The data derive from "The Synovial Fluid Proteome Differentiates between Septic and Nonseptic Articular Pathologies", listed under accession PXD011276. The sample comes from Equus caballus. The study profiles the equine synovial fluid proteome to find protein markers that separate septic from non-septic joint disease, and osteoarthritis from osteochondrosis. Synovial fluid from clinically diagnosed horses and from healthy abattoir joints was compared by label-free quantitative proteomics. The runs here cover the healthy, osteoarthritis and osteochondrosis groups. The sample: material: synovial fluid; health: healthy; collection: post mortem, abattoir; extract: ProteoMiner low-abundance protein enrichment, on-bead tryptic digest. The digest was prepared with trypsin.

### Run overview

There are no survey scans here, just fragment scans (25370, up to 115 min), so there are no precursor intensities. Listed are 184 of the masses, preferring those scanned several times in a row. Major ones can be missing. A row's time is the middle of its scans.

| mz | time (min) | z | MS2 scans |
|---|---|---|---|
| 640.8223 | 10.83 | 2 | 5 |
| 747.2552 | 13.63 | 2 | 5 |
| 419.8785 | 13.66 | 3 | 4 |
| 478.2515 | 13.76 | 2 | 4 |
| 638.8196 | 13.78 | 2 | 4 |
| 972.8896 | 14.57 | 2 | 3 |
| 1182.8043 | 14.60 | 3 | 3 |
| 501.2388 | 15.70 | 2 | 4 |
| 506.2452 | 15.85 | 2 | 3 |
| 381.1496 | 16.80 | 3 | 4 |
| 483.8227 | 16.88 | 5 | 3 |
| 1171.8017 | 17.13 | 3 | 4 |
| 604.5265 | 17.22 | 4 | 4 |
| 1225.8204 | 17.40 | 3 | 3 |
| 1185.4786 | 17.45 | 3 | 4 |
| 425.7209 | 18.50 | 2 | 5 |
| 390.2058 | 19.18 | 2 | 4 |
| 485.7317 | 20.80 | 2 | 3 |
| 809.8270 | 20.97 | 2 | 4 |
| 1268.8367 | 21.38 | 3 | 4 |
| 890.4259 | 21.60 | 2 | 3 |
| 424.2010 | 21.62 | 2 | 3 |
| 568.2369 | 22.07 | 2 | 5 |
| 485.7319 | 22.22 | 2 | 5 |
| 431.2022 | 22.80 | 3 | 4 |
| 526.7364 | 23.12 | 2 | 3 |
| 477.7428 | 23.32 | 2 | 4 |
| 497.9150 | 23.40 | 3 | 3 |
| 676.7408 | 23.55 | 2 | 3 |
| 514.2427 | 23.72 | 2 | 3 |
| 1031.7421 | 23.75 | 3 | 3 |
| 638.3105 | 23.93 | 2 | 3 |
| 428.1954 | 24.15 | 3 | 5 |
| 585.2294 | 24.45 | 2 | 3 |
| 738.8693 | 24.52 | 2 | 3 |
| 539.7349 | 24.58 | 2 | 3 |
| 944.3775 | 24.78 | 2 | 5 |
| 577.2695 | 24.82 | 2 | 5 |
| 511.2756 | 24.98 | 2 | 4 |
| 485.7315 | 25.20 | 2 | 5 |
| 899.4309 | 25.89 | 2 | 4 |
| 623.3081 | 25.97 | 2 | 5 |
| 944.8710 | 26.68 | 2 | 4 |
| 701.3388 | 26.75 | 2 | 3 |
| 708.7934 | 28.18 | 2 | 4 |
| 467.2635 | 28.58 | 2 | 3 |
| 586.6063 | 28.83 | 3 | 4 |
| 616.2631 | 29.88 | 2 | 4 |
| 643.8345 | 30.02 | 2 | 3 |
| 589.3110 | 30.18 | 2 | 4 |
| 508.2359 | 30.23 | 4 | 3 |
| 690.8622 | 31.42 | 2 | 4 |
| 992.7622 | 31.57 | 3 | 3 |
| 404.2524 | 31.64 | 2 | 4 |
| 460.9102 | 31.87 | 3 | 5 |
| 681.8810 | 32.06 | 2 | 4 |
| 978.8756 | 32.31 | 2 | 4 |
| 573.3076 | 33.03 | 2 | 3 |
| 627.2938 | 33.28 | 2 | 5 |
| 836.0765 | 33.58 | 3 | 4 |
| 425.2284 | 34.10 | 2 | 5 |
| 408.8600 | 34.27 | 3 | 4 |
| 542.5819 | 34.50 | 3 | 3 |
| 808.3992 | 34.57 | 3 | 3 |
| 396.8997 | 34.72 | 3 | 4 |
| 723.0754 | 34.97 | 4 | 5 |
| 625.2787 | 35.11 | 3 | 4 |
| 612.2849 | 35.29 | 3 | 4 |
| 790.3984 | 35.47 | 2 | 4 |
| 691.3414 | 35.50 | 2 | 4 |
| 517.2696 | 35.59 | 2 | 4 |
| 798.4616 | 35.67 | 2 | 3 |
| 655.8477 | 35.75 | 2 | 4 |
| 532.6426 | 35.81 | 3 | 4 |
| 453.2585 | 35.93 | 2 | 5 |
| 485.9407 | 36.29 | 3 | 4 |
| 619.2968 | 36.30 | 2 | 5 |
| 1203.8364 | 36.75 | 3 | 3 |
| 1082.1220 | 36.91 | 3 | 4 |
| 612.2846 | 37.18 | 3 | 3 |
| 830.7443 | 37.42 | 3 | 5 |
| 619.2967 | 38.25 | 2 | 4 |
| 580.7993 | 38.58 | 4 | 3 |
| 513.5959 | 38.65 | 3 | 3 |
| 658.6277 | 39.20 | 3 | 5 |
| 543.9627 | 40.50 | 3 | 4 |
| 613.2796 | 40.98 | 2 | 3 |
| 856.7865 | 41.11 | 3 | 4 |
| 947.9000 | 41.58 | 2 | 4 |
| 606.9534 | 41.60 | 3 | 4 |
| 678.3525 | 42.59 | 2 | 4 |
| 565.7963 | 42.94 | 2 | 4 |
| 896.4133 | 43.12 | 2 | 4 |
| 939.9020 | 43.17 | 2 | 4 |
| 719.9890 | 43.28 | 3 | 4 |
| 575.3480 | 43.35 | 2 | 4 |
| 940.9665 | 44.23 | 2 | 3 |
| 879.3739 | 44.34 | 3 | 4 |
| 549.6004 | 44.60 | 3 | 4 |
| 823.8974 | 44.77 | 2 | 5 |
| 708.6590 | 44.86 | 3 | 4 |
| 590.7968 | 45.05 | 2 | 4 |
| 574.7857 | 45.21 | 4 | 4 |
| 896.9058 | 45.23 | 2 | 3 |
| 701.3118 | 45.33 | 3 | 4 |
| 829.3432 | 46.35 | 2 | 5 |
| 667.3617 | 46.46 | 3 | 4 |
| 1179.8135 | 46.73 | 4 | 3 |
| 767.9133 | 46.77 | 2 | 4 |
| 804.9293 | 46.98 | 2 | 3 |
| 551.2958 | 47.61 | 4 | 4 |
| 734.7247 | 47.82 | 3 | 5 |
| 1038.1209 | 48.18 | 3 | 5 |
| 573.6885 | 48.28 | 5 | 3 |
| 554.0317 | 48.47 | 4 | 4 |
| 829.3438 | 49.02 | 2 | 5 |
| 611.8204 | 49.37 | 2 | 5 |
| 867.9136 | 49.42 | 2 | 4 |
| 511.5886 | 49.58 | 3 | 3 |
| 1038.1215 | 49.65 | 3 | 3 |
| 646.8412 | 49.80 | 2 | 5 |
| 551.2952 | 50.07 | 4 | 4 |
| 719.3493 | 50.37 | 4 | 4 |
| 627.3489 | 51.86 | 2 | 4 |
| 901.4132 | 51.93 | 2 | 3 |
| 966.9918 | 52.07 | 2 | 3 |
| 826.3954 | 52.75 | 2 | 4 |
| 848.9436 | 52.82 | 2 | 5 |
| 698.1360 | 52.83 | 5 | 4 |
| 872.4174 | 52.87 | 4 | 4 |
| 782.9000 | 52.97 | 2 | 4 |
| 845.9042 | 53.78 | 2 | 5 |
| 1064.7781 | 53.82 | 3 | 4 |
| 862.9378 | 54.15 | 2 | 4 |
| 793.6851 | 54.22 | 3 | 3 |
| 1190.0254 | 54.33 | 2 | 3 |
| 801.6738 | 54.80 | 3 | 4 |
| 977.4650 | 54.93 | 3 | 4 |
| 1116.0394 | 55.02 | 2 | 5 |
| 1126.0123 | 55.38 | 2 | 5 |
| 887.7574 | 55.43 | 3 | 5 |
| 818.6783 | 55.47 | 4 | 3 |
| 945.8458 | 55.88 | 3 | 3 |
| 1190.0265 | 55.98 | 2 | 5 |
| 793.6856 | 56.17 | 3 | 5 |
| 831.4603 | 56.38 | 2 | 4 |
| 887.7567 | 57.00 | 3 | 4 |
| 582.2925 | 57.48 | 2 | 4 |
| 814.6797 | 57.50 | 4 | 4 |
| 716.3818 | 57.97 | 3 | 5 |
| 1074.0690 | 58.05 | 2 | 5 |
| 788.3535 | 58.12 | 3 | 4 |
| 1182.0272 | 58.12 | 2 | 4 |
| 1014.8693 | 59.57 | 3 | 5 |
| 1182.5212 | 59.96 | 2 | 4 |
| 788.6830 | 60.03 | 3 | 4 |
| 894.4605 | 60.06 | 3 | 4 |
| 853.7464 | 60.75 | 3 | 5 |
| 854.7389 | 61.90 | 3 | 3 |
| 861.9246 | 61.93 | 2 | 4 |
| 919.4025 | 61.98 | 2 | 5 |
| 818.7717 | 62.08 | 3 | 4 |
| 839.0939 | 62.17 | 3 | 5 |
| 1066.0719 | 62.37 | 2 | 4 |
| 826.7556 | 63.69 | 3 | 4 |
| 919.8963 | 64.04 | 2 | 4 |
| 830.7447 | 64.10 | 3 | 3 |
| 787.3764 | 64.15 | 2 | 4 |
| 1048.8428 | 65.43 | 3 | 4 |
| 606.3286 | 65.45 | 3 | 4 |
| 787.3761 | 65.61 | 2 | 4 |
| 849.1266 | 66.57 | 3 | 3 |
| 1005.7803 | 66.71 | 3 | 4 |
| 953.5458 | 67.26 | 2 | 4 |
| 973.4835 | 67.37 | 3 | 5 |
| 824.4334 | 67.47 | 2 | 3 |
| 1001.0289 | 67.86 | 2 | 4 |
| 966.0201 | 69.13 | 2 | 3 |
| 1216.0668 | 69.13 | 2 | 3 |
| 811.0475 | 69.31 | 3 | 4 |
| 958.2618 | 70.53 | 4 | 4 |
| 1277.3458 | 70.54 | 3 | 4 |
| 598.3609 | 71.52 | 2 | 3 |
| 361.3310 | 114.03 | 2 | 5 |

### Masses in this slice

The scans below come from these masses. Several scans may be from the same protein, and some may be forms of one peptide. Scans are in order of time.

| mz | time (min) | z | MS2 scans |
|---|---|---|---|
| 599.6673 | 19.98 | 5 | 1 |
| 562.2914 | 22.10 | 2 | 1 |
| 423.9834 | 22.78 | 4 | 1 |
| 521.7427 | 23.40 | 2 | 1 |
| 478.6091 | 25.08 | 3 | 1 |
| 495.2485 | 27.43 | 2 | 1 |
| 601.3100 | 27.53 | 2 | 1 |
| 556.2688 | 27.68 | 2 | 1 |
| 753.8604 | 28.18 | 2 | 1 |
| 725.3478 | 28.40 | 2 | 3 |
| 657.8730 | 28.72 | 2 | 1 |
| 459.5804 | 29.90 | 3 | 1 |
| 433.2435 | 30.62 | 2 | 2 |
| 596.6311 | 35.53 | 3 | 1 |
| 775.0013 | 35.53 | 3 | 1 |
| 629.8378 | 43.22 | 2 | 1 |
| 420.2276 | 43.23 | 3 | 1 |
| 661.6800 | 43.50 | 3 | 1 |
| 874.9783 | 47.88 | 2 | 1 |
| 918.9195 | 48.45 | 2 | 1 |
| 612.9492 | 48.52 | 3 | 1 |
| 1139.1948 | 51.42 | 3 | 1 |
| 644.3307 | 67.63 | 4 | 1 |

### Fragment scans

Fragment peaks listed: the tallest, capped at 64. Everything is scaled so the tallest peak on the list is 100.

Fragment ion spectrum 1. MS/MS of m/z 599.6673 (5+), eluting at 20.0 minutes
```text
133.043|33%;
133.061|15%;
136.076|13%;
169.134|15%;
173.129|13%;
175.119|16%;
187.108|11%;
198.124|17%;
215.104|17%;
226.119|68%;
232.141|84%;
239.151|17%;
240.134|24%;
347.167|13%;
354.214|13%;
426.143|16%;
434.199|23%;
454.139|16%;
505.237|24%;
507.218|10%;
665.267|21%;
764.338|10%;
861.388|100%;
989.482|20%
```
Matched peaks: 175.119 y1, 232.141 y2, 347.167 y3, 434.199 y4, 505.237 y5, 665.267 y6, 764.338 y7, 861.388 y8, 989.482 y9, 215.104 b2, 187.108 a2, 198.124 int PQ-CO, 226.119 int PQ, 354.214 int PQK, 133.043 imm. C(cam)
Best candidate: VDQDKDKDC[+57.0215]SLDC[+57.0215]GGSPQKPVC[+57.0215]ASDGR
Confidence in the match: fairly confident, 90%
Protein: SPARC related modular calcium binding 2 (SMOC2, A0A9L0SNT1)

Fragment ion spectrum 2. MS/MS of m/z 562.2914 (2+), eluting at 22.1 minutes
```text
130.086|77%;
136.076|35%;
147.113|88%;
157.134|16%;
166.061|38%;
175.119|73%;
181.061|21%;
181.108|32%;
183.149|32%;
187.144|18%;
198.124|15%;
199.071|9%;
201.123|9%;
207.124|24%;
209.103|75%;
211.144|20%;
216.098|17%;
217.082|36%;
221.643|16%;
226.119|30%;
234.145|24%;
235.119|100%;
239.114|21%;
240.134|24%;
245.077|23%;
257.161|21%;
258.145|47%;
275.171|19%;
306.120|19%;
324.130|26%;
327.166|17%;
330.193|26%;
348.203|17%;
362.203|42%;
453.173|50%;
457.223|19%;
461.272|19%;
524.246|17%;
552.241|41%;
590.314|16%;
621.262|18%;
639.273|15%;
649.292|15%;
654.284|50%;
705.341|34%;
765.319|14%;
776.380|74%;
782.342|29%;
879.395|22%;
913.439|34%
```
Matched peaks: 147.113 y1, 275.171 y2, 362.203 y3, 461.272 y4, 590.314 y5, 705.341 y6, 776.380 y7, 913.439 y8, 457.223 y8++, 211.144 b2, 348.203 b3, 130.086 y1-NH3, 257.161 y2-H2O, 258.145 y2-NH3, 330.193 b3-H2O, 183.149 a2, 324.130 int HAD, 453.173 int HADE, 649.292 int PHADEV
Best candidate: LPHADEVSQK
Confidence in the match: confident, 99%
Protein: Apolipoprotein A-IV (APOA4, A0A5F5PEE6)

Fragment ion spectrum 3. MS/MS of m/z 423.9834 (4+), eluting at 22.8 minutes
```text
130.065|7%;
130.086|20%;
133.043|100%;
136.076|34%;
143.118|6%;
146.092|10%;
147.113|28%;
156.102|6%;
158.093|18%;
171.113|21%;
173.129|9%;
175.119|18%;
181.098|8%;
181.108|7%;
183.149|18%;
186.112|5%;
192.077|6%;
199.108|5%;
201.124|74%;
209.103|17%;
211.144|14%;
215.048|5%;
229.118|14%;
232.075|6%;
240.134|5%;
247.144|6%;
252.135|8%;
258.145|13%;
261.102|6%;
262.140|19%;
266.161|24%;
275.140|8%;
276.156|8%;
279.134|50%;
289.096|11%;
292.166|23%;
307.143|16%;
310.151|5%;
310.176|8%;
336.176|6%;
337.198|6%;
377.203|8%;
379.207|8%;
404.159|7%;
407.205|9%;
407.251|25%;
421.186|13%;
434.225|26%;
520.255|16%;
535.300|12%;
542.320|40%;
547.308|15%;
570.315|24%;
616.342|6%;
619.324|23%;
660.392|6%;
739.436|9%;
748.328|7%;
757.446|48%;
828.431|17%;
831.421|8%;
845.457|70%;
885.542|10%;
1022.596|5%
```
Matched peaks: 147.113 y1, 276.156 y2, 377.203 y3, 434.225 y4, 547.308 y5, 660.392 y6, 757.446 y7, 885.542 y8, 1022.596 y9, 171.113 b2, 130.086 y1-NH3, 258.145 y2-H2O, 209.103 y4-NH3++, 739.436 y7-H2O, 143.118 a2, 289.096 int GAC[+57.0215], 310.151 int TAH, 337.198 int AHK, 407.205 int PTAH, 535.300 int PTAHK, 133.043 imm. C(cam)
Best candidate: IGAC[+57.0215]PTAHKPLLGTEK
Confidence in the match: confident, 99%
Protein: Prosaposin (PSAP, F6YQM5)

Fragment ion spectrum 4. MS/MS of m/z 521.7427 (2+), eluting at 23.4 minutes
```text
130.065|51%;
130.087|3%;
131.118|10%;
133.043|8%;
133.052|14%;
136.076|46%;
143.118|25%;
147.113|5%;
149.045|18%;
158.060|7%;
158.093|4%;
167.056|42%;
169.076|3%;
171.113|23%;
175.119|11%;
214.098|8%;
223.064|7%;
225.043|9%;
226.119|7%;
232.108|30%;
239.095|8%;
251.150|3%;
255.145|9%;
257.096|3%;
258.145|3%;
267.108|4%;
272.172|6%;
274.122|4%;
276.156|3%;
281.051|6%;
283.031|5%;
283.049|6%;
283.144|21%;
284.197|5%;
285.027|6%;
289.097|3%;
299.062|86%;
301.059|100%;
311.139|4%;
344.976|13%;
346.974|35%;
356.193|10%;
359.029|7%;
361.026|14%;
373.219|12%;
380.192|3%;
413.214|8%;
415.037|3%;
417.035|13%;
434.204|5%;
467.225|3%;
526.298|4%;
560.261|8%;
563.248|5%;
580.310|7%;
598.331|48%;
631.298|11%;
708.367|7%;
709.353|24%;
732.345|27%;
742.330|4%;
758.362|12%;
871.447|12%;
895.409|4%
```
Matched peaks: 175.119 y1, 272.172 y2, 560.261 y4, 631.298 y5, 732.345 y6, 895.409 y7, 311.139 b2, 158.093 y1-NH3, 255.145 y2-NH3, 283.144 a2, 133.043 imm. C(cam), 136.076 imm. Y
Best candidate: FYTAC[+57.0215]QPR
Confidence in the match: confident, 99%
Protein: Clusterin (CLUL1, F6ZBU7)

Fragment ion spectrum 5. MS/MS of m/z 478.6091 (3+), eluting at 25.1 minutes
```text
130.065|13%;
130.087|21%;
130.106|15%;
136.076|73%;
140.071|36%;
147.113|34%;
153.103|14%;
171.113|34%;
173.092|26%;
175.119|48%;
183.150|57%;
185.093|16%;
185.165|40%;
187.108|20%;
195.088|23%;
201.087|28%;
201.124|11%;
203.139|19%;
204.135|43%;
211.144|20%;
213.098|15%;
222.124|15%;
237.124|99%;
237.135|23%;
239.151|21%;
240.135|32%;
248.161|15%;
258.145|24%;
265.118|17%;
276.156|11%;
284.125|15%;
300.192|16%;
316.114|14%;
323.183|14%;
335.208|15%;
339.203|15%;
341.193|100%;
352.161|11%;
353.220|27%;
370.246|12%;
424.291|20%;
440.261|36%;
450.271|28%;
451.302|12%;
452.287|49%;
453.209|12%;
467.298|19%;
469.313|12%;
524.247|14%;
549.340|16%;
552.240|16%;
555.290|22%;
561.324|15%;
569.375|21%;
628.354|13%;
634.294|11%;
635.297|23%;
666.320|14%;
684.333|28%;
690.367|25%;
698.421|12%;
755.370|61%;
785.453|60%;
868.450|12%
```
Matched peaks: 147.113 y1, 204.135 y2, 341.193 y3, 440.261 y4, 555.290 y5, 684.333 y6, 755.370 y7, 868.450 y8, 370.246 b3, 469.313 b4, 130.087 y1-NH3, 187.108 y2-NH3, 323.183 y3-H2O, 666.320 y6-H2O, 239.151 b2-H2O, 240.135 b2-NH3, 353.220 b3-NH3, 451.302 b4-H2O, 452.287 b4-NH3, 549.340 b5-NH3, 316.114 int AED, 352.161 int DVH
Best candidate: QKLVPLAEDVHGK
Confidence in the match: confident, 99%
Protein: Apolipoprotein A-IV (APOA4, A0A5F5PEE6)

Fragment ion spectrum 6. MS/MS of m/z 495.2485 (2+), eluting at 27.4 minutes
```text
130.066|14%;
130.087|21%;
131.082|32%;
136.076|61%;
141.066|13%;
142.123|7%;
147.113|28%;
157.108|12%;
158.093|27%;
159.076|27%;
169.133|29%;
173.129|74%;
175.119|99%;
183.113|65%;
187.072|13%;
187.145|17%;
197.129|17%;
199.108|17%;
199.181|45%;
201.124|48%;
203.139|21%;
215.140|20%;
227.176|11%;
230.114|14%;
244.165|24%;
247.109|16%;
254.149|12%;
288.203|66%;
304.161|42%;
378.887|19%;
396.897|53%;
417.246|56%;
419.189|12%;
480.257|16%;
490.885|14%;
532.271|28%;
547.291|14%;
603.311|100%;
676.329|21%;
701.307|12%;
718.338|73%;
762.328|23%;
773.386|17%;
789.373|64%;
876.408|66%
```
Matched peaks: 175.119 y1, 288.203 y2, 417.246 y3, 532.271 y4, 603.311 y5, 718.338 y6, 789.373 y7, 876.408 y8, 201.124 b2, 157.108 y1-H2O, 158.093 y1-NH3, 701.307 y6-NH3, 183.113 b2-H2O, 254.149 b3-H2O, 173.129 a2, 244.165 a3, 131.082 int SA-CO, 141.066 int SA-H2O, 159.076 int SA, 187.072 int AN[+0.9840]
Best candidate: ISAN[+0.9840]ADELR
Confidence in the match: confident, 99%
Protein: Apolipoprotein A-IV (APOA4, A0A5F5PEE6)

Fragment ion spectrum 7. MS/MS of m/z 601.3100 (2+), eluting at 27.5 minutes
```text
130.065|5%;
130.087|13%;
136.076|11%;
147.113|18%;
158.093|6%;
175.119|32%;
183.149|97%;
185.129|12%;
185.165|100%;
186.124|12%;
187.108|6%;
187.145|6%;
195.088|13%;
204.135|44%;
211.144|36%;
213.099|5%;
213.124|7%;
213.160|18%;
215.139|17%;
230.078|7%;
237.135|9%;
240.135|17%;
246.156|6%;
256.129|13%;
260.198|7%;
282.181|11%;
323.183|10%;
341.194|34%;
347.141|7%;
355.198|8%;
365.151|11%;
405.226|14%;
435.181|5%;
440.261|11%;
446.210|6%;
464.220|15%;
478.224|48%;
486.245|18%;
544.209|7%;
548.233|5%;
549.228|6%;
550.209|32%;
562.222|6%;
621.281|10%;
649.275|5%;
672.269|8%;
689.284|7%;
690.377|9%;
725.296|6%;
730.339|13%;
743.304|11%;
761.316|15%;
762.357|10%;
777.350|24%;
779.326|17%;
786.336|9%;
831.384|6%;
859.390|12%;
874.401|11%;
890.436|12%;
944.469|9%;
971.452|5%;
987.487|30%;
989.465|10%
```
Compared with scan 5, the neutral mass is about 232.20 Da lighter. Recurring here: scan 5's y1, y2, y3 and y4.
Matched peaks: 147.113 y1, 204.135 y2, 341.194 y3, 440.261 y4, 779.326 y7, 989.465 y9, 213.160 b2, 762.357 b7, 130.087 y1-NH3, 186.124 y2-H2O, 187.108 y2-NH3, 323.183 y3-H2O, 562.222 y5-NH3, 761.316 y7-H2O, 874.401 y8-H2O, 971.452 y9-H2O, 185.165 a2, 282.181 int PLA, 550.209 int PLAED[+23.9581], 649.275 int PLAED[+23.9581]V
Best candidate: LVPLAEDVHGK, carrying an aluminium ion in place of three protons (+23.958 Da) at an undetermined site
Confidence in the match: fairly confident, 90%
Protein: Apolipoprotein A-IV (APOA4, A0A5F5PEE6)

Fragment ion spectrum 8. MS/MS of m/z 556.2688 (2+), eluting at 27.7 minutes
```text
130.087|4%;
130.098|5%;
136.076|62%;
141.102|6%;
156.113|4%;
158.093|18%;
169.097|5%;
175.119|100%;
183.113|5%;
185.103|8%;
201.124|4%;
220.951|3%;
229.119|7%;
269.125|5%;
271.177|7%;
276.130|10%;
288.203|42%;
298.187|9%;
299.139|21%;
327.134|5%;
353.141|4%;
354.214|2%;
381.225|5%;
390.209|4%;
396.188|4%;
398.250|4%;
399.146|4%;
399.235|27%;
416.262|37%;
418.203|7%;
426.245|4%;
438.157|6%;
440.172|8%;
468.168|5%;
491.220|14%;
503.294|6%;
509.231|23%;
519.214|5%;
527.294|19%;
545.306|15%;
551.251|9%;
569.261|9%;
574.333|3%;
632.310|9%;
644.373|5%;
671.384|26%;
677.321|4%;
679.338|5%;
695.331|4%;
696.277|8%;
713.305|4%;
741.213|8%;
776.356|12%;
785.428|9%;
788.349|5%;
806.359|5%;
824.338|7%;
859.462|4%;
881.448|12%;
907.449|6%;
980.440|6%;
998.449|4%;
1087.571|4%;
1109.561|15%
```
Matched peaks: 175.119 y1, 288.203 y2, 416.262 y3, 545.306 y4, 644.373 y5, 859.462 y7, 998.449 y8, 468.168 b4, 696.277 b6, 824.338 b7, 158.093 y1-NH3, 271.177 y2-NH3, 398.250 y3-H2O, 399.235 y3-NH3, 527.294 y4-H2O, 980.440 y8-H2O, 491.220 y8-NH3++, 353.141 a3, 440.172 a4, 201.124 int VE-CO, 229.119 int VE
Best candidate: IDQSVEQLR and an aluminium ion in place of three protons (+23.958 Da), position not fixed by the fragments
Confidence in the match: fairly confident, 90%
Protein: Apolipoprotein A-IV (APOA4, A0A5F5PEE6)

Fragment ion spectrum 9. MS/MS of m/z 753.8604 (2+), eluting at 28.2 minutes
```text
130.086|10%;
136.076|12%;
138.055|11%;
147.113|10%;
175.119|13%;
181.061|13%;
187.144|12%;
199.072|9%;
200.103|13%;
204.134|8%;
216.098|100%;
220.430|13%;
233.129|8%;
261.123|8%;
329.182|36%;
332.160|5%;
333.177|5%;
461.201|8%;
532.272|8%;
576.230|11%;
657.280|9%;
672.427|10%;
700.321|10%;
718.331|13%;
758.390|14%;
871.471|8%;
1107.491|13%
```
Matched peaks: 147.113 y1, 333.177 y2, 532.272 y4, 1107.491 y9, 216.098 b2, 329.182 b3, 130.086 y1-NH3, 199.072 b2-NH3, 200.103 int AQ, 233.129 int PY-CO, 261.123 int PY, 332.160 int APY, 461.201 int PYAE, 576.230 int PYAED, 136.076 imm. Y
Best candidate: SQLAPYAEDAQE[+57.0215]K
Confidence in the match: leaning, 70%
Protein: Apolipoprotein A-IV (APOA4, A0A5F5PEE6), if the peptide is right

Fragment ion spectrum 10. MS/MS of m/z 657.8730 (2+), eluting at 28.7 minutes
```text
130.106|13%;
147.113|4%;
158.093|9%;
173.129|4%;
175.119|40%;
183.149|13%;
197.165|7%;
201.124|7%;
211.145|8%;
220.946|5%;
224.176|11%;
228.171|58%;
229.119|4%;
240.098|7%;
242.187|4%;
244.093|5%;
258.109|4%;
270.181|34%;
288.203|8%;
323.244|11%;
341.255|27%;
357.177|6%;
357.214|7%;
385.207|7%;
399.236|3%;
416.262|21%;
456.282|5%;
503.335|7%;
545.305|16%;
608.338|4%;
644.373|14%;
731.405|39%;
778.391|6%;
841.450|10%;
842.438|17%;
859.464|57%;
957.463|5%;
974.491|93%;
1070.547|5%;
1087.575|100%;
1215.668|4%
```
Against scan 8, the neutral mass is about 203.21 Da heavier. The peaks in common include scan 8's y1, y2, y3, y4, y5 and y7.
Matched peaks: 175.119 y1, 288.203 y2, 416.262 y3, 545.305 y4, 644.373 y5, 731.405 y6, 859.464 y7, 974.491 y8, 1087.575 y9, 1215.668 y10, 608.338 y10++, 228.171 b2, 341.255 b3, 456.282 b4, 158.093 y1-NH3, 399.236 y3-NH3, 841.450 y7-H2O, 842.438 y7-NH3, 957.463 y8-NH3, 1070.547 y9-NH3, 211.145 b2-NH3, 323.244 b3-H2O, 201.124 int ID-CO, 229.119 int ID, 240.098 int EQ-H2O, 242.187 int KI, 244.093 int DQ, 258.109 int EQ, 357.177 int IDQ, 357.214 int KID
Best candidate: VKIDQSVEQLR
Confidence in the match: confident, 99%
Protein: Apolipoprotein A-IV (APOA4, A0A5F5PEE6)

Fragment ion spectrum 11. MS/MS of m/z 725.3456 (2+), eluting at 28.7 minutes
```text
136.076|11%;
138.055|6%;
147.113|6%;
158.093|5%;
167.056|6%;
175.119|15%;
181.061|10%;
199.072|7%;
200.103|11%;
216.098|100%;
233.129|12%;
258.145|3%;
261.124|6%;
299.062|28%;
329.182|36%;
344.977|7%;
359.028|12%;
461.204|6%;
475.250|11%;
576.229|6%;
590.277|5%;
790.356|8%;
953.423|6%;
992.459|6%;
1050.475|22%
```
Matched peaks: 147.113 y1, 475.250 y4, 590.277 y5, 790.356 y7, 953.423 y8, 1050.475 y9, 216.098 b2, 329.182 b3, 258.145 y2-H2O, 199.072 b2-NH3, 200.103 int AQ, 233.129 int PY-CO, 261.124 int PY, 461.204 int PYAE, 576.229 int PYAED, 136.076 imm. Y
Best candidate: SQLAPYAEDAQEK
Confidence in the match: confident, 99%
Protein: Apolipoprotein A-IV (APOA4, A0A5F5PEE6)

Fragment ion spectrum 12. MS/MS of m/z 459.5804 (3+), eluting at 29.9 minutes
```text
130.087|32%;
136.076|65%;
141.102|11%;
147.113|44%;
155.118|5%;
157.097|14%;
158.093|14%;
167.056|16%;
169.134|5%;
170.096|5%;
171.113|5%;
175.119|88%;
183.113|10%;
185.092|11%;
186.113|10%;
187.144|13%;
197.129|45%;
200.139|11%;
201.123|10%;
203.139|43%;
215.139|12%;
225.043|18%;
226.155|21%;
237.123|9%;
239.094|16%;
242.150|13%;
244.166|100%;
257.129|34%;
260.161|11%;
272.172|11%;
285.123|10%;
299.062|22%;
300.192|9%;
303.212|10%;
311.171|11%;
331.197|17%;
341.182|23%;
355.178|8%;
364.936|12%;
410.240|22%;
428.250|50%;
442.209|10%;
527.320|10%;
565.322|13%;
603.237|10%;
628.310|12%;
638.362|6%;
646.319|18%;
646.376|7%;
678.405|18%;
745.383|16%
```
Matched peaks: -
Best candidate: no peptide assigned

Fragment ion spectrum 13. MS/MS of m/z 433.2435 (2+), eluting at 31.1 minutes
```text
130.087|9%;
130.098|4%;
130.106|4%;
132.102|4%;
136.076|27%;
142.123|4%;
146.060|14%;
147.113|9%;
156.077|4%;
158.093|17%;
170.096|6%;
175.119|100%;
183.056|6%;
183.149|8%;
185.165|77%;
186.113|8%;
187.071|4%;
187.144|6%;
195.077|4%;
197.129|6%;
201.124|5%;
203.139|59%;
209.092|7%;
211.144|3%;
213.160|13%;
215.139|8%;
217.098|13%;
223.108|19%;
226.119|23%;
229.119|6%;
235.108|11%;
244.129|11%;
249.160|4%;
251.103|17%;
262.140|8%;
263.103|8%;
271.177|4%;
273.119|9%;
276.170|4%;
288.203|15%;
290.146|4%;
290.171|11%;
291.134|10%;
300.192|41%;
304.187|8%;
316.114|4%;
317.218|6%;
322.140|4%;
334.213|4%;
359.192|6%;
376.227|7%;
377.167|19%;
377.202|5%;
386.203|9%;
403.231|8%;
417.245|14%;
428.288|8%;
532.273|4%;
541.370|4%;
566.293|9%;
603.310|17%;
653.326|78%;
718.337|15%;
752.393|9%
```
Matched peaks: 175.119 y1, 290.146 y2, 403.231 y3, 566.293 y4, 653.326 y5, 752.393 y6, 213.160 b2, 300.192 b3, 158.093 y1-NH3, 273.119 y2-NH3, 386.203 y3-NH3, 185.165 a2, 201.124 int LD-CO, 223.108 int SY-CO, 229.119 int LD, 251.103 int SY, 136.076 imm. Y
Best candidate: LVSYLDR
Confidence in the match: confident, 99%
Protein: Prosaposin (PSAP, F6YQM5)
Likely interfering peptide: FDADELR (2+), giving 263.103 b2, 288.203 y2, 417.245 y3, 532.273 y4, 603.310 y5, 718.337 y6

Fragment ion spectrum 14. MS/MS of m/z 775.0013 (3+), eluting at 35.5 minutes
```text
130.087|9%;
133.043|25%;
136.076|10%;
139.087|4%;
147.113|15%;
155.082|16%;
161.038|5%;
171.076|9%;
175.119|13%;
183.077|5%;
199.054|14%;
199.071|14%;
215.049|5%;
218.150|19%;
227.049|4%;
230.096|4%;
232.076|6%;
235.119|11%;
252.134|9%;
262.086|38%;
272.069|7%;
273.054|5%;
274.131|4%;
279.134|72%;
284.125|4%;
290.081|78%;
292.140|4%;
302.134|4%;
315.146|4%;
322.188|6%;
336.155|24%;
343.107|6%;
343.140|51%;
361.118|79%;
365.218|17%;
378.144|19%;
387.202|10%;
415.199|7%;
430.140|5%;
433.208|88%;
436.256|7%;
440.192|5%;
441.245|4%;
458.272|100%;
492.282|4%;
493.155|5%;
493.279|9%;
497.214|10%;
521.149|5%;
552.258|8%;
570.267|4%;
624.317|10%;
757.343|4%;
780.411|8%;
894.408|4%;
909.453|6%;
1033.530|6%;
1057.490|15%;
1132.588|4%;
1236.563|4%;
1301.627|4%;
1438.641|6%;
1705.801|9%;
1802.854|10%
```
Matched peaks: 147.113 y1, 218.150 y2, 365.218 y3, 436.256 y4, 624.317 y6, 780.411 y8, 909.453 y9, 1301.627 y13, 1705.801 y17, 1802.854 y18, 290.081 b2, 361.118 b3, 521.149 b4, 130.087 y1-NH3, 272.069 b2-H2O, 343.107 b3-H2O, 133.043 a1, 262.086 a2, 493.155 a4, 252.134 int PPG, 415.199 int PPGY, 136.076 imm. Y
Best candidate: C[+57.0215]EAC[+57.0215]PPGYSGPTHEGVGMAFAK
Confidence in the match: confident, 99%
Protein: Cartilage oligomeric matrix protein (COMP, F6U3D3)

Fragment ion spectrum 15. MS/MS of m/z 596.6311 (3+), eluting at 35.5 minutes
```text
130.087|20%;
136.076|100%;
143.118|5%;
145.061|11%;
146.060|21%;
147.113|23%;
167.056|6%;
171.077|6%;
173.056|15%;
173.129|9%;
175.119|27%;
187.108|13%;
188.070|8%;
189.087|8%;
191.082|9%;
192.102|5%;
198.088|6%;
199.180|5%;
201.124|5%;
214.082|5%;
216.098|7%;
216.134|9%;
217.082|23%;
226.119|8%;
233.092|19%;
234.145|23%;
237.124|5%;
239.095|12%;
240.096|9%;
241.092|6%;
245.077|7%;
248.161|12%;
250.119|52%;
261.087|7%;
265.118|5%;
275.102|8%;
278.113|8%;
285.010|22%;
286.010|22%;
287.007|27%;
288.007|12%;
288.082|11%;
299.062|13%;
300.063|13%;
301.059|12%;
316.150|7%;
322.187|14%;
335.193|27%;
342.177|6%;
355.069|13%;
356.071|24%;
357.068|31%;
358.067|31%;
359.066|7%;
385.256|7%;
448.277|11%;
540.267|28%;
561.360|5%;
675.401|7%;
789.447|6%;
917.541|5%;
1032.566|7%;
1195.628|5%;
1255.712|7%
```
Matched peaks: 147.113 y1, 234.145 y2, 335.193 y3, 448.277 y4, 561.360 y5, 675.401 y6, 789.447 y7, 917.541 y8, 1032.566 y9, 1195.628 y10, 278.113 b2, 130.087 y1-NH3, 216.134 y2-H2O, 261.087 b2-NH3, 250.119 a2, 316.150 int TDV, 342.177 int NNL, 136.076 imm. Y
Best candidate: NYTDVYDKNNLLTSK
Confidence in the match: confident, 99%
Protein: Guanine deaminase (GDA, A0A9L0RZV4)

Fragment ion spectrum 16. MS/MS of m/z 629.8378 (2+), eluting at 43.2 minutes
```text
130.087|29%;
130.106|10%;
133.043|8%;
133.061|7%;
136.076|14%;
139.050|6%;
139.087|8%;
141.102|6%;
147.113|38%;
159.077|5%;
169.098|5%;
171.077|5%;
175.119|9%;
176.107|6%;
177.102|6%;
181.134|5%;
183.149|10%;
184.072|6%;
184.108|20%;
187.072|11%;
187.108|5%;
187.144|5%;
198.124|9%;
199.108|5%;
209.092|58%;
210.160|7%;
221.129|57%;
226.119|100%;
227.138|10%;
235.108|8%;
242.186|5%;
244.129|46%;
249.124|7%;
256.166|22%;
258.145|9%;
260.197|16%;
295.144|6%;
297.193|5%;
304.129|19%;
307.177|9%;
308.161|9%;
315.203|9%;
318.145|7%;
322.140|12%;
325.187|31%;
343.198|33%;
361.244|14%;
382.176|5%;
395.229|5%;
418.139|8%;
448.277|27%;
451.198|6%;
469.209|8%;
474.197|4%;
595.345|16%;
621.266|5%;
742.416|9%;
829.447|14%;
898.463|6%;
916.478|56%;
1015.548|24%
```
Matched peaks: 147.113 y1, 260.197 y2, 361.244 y3, 448.277 y4, 595.345 y5, 742.416 y6, 829.447 y7, 916.478 y8, 1015.548 y9, 244.129 b2, 343.198 b3, 130.087 y1-NH3, 242.186 y2-H2O, 898.463 y8-H2O, 226.119 b2-H2O, 325.187 b3-H2O, 315.203 a3, 169.098 int VS-H2O, 187.108 int VS, 235.108 int SF, 295.144 int FF, 304.129 int SSF-H2O, 322.140 int SSF, 382.176 int SFF, 469.209 int SSFF
Best candidate: DKVSSFFSTLK
Confidence in the match: confident, 99%
Protein: Apolipoprotein A-IV (APOA4, A0A5F5PEE6)

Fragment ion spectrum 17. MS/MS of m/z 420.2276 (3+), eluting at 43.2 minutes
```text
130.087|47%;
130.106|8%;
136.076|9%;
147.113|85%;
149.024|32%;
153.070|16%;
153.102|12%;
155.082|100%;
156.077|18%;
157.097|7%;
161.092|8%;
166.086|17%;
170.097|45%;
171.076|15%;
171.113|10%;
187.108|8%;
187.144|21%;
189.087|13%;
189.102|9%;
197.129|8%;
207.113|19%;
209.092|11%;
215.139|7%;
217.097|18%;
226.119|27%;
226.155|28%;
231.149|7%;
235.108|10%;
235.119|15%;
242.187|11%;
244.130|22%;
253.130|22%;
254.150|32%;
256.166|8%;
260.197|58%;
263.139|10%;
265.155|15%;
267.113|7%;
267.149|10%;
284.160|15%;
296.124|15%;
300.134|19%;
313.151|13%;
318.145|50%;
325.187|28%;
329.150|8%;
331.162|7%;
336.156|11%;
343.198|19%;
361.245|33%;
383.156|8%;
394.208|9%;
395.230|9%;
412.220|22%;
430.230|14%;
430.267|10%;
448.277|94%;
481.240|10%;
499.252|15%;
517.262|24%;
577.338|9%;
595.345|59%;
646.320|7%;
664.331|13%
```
The same neutral mass as scan 16, in a different charge state and at about the same time. The peaks in common include scan 16's b2, b3, y1, y2, y3, y4 and y5.
Matched peaks: 147.113 y1, 260.197 y2, 361.245 y3, 448.277 y4, 595.345 y5, 244.130 b2, 343.198 b3, 430.230 b4, 517.262 b5, 664.331 b6, 130.087 y1-NH3, 242.187 y2-H2O, 430.267 y4-H2O, 577.338 y5-H2O, 226.119 b2-H2O, 325.187 b3-H2O, 412.220 b4-H2O, 499.252 b5-H2O, 646.320 b6-H2O, 161.092 int ST-CO, 171.076 int ST-H2O, 187.108 int VS, 187.144 int TL-CO, 189.087 int ST, 197.129 int TL-H2O, 207.113 int SF-CO, 215.139 int TL, 217.097 int SF-H2O, 235.108 int SF, 318.145 int FST-H2O, 336.156 int FST
Best candidate: DKVSSFFSTLK
Confidence in the match: confident, 99%
Protein: Apolipoprotein A-IV (APOA4, A0A5F5PEE6)

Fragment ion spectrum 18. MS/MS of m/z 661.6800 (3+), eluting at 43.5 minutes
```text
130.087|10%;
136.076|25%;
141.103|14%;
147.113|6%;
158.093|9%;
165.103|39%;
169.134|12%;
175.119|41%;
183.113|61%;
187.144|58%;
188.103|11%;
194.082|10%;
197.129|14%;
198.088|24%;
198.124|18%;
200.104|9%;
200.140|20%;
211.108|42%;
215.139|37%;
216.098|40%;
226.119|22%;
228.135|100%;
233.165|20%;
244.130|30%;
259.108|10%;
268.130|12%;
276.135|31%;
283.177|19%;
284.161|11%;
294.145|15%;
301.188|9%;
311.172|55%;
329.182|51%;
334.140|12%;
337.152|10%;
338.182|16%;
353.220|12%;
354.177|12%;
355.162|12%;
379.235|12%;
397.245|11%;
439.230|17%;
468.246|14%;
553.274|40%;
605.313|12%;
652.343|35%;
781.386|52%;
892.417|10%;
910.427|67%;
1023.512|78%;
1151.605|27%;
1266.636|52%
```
Matched peaks: 175.119 y1, 338.182 y2, 439.230 y3, 553.274 y4, 652.343 y5, 781.386 y6, 910.427 y7, 1023.512 y8, 1151.605 y9, 1266.636 y10, 228.135 b2, 329.182 b3, 158.093 y1-NH3, 892.417 y7-H2O, 211.108 b2-NH3, 311.172 b3-H2O, 200.140 a2, 301.188 a3, 187.144 int TL-CO, 188.103 int NT-CO, 197.129 int TL-H2O, 198.088 int NT-H2O, 215.139 int TL, 216.098 int NT, 244.130 int DK, 276.135 int FQ, 136.076 imm. Y
Best candidate: LNTLFQDKLEEVNTYR
Confidence in the match: confident, 99%
Protein: Apolipoprotein A-IV (APOA4, A0A5F5PEE6)

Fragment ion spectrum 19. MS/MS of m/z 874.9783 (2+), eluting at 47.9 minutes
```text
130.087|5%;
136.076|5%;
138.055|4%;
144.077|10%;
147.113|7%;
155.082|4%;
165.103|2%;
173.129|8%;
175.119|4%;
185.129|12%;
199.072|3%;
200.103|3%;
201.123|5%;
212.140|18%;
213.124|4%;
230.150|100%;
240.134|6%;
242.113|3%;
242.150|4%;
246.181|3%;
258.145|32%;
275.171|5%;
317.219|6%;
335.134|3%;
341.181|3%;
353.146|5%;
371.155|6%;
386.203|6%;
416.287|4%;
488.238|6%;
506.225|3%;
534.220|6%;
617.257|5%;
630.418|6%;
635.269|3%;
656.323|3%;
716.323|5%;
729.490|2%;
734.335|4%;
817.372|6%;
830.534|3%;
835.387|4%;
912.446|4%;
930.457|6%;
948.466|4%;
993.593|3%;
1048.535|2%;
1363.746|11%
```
Matched peaks: -
Best candidate: unassigned

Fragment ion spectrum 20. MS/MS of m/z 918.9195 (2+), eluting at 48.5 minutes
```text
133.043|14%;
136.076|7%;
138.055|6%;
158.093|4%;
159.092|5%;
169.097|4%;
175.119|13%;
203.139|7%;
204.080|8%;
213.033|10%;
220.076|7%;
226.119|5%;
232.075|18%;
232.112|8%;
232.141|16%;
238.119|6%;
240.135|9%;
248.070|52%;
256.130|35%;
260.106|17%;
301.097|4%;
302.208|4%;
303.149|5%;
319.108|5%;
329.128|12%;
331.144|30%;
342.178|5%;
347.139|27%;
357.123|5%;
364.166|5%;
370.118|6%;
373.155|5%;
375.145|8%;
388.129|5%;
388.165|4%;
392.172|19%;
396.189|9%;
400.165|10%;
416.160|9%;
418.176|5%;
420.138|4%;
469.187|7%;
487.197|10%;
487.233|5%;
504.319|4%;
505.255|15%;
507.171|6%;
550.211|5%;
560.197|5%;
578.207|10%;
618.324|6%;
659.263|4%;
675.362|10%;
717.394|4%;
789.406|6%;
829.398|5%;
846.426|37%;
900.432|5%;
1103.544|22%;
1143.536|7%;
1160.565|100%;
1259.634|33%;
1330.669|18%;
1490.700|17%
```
Matched peaks: 175.119 y1, 232.141 y2, 392.172 y3, 505.255 y4, 675.362 y6, 789.406 y7, 846.426 y8, 1103.544 y10, 1160.565 y11, 1259.634 y12, 1330.669 y13, 1490.700 y14, 248.070 b2, 347.139 b3, 507.171 b4, 578.207 b5, 158.093 y1-NH3, 375.145 y3-NH3, 829.398 y8-NH3, 900.432 y9-NH3, 1143.536 y11-NH3, 329.128 b3-H2O, 560.197 b5-H2O, 659.263 b6-H2O, 220.076 a2, 550.211 a5, 204.080 int C[+57.0215]A-CO, 232.075 int C[+57.0215]A, 232.112 int C[+57.0215]V-CO, 260.106 int C[+57.0215]V, 331.144 int VC[+57.0215]A, 342.178 int GNGL, 388.165 int C[+57.0215]AVG, 420.138 int C[+57.0215]VC[+57.0215], 133.043 imm. C(cam), 159.092 imm. W
Best candidate: SC[+57.0215]VC[+57.0215]AVGWAGNGLLC[+57.0215]GR
Confidence in the match: confident, 99%
Protein: Cartilage oligomeric matrix protein (COMP, F6U3D3)

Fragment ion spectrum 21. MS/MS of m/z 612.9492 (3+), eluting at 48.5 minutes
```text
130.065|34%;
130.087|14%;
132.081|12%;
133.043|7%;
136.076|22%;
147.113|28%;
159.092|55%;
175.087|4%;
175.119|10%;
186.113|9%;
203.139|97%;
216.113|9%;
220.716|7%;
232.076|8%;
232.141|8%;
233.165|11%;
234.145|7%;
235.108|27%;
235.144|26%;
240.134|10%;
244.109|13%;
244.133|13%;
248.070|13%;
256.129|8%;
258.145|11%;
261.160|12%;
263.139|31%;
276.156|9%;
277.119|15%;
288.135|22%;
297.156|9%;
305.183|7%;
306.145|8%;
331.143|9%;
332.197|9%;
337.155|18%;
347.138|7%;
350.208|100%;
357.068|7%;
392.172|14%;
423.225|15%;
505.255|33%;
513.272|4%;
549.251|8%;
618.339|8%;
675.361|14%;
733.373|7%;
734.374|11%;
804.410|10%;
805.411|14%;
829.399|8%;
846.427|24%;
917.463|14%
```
The same neutral mass as scan 20, in a different charge state and at about the same time. The peaks in common include scan 20's b2, b3, y1, y2, y3, y4, y6 and y8.
Matched peaks: 175.119 y1, 232.141 y2, 392.172 y3, 505.255 y4, 618.339 y5, 675.361 y6, 846.427 y8, 917.463 y9, 248.070 b2, 347.138 b3, 829.399 y8-NH3, 331.143 int VC[+57.0215]A, 133.043 imm. C(cam), 159.092 imm. W
Best candidate: SC[+57.0215]VC[+57.0215]AVGWAGNGLLC[+57.0215]GR
Confidence in the match: confident, 99%
Protein: Cartilage oligomeric matrix protein (COMP, F6U3D3)
Likely interfering peptide: ASFLAAIDEASK (2+), giving 147.113 y1, 234.145 y2, 305.183 y3, 306.145 b3, 549.251 y5, 733.373 y7, 804.410 y8

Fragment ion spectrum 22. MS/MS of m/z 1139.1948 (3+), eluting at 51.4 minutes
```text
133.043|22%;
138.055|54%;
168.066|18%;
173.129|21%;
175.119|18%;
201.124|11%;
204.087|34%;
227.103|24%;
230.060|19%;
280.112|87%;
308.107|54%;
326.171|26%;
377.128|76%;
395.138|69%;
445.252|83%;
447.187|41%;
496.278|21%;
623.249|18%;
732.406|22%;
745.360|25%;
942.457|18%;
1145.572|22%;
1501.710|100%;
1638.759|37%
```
Matched peaks: 175.119 y1, 445.252 y4, 745.360 y8, 1145.572 y12, 1501.710 y16, 1638.759 y17, 308.107 b2, 395.138 b3, 623.249 b5, 377.128 b3-H2O, 133.043 a1, 280.112 a2, 173.129 int SI-CO, 201.124 int SI, 227.103 int EP, 326.171 int PEV, 447.187 int PGYE, 496.278 int PEVVA
Best candidate: C[+57.0215]FSIDNPGYEPEVVAVHPSGDMVAVGGADGNVR
Confidence in the match: fairly confident, 90%
Protein: WD repeat-containing protein 1 (WDR1, F6Z8W0)

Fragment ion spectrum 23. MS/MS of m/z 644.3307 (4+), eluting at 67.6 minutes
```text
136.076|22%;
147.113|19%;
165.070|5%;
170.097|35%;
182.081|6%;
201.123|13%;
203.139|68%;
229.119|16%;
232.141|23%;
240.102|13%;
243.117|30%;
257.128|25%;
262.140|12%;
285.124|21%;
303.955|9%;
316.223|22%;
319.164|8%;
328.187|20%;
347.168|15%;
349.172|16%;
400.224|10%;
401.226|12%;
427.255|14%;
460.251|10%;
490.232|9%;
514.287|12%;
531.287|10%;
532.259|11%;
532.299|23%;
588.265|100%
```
Matched peaks: -
Best candidate: unassigned

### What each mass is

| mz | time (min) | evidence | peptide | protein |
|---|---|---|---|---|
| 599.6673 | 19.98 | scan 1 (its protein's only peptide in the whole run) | VDQDKDKDC[+57.0215]SLDC[+57.0215]GGSPQKPVC[+57.0215]ASDGR | SMOC2 (rests on one peptide) |
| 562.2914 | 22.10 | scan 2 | LPHADEVSQK | APOA4 |
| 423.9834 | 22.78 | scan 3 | IGAC[+57.0215]PTAHKPLLGTEK | PSAP |
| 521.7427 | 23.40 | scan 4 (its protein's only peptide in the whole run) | FYTAC[+57.0215]QPR | CLUL1 (rests on one peptide) |
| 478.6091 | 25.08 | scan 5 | QKLVPLAEDVHGK | APOA4 |
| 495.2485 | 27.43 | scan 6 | ISAN[+0.9840]ADELR | APOA4 |
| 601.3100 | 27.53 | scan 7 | LVPLAEDVHGK and an aluminium ion in place of three protons (+23.958 Da), position not fixed by the fragments | APOA4 |
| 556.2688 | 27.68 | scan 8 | IDQSVEQLR and an aluminium ion in place of three protons (+23.958 Da), position not fixed by the fragments | APOA4 |
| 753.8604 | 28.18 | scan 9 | SQLAPYAEDAQE[+57.0215]K (uncertain) | APOA4, if the peptide is right |
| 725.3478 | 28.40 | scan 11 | SQLAPYAEDAQEK | APOA4 |
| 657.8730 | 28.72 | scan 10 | VKIDQSVEQLR | APOA4 |
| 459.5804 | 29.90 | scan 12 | unlabelled | - |
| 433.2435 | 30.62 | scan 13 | LVSYLDR | PSAP |
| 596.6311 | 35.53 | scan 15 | NYTDVYDKNNLLTSK | GDA |
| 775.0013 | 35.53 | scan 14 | C[+57.0215]EAC[+57.0215]PPGYSGPTHEGVGMAFAK | COMP |
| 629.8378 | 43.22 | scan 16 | DKVSSFFSTLK | APOA4 |
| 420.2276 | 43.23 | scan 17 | DKVSSFFSTLK | APOA4 |
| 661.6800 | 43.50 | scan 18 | LNTLFQDKLEEVNTYR | APOA4 |
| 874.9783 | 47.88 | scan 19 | unlabelled | - |
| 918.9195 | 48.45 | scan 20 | SC[+57.0215]VC[+57.0215]AVGWAGNGLLC[+57.0215]GR | COMP |
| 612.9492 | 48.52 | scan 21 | SC[+57.0215]VC[+57.0215]AVGWAGNGLLC[+57.0215]GR | COMP |
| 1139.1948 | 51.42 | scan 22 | C[+57.0215]FSIDNPGYEPEVVAVHPSGDMVAVGGADGNVR | WDR1 |
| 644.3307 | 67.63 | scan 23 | unlabelled | - |

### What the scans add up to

- Scans 2, 5, 6, 7, 8, 10, 11, 16, 17 and 18: 9 peptides of Apolipoprotein A-IV (APOA4, A0A5F5PEE6). These scans cover residues 58-73, 114-123, 210-233, 256-277 and 349-359 of its 381 residues. Scan 9 may belong here too.
- Scans 3 and 13: 2 peptides of Prosaposin (PSAP, F6YQM5). These scans cover residues 414-420 and 478-493 of its 551 residues.
- Scans 14, 20 and 21: 2 peptides of Cartilage oligomeric matrix protein (COMP, F6U3D3). These scans cover residues 155-176 and 256-272 of its 761 residues.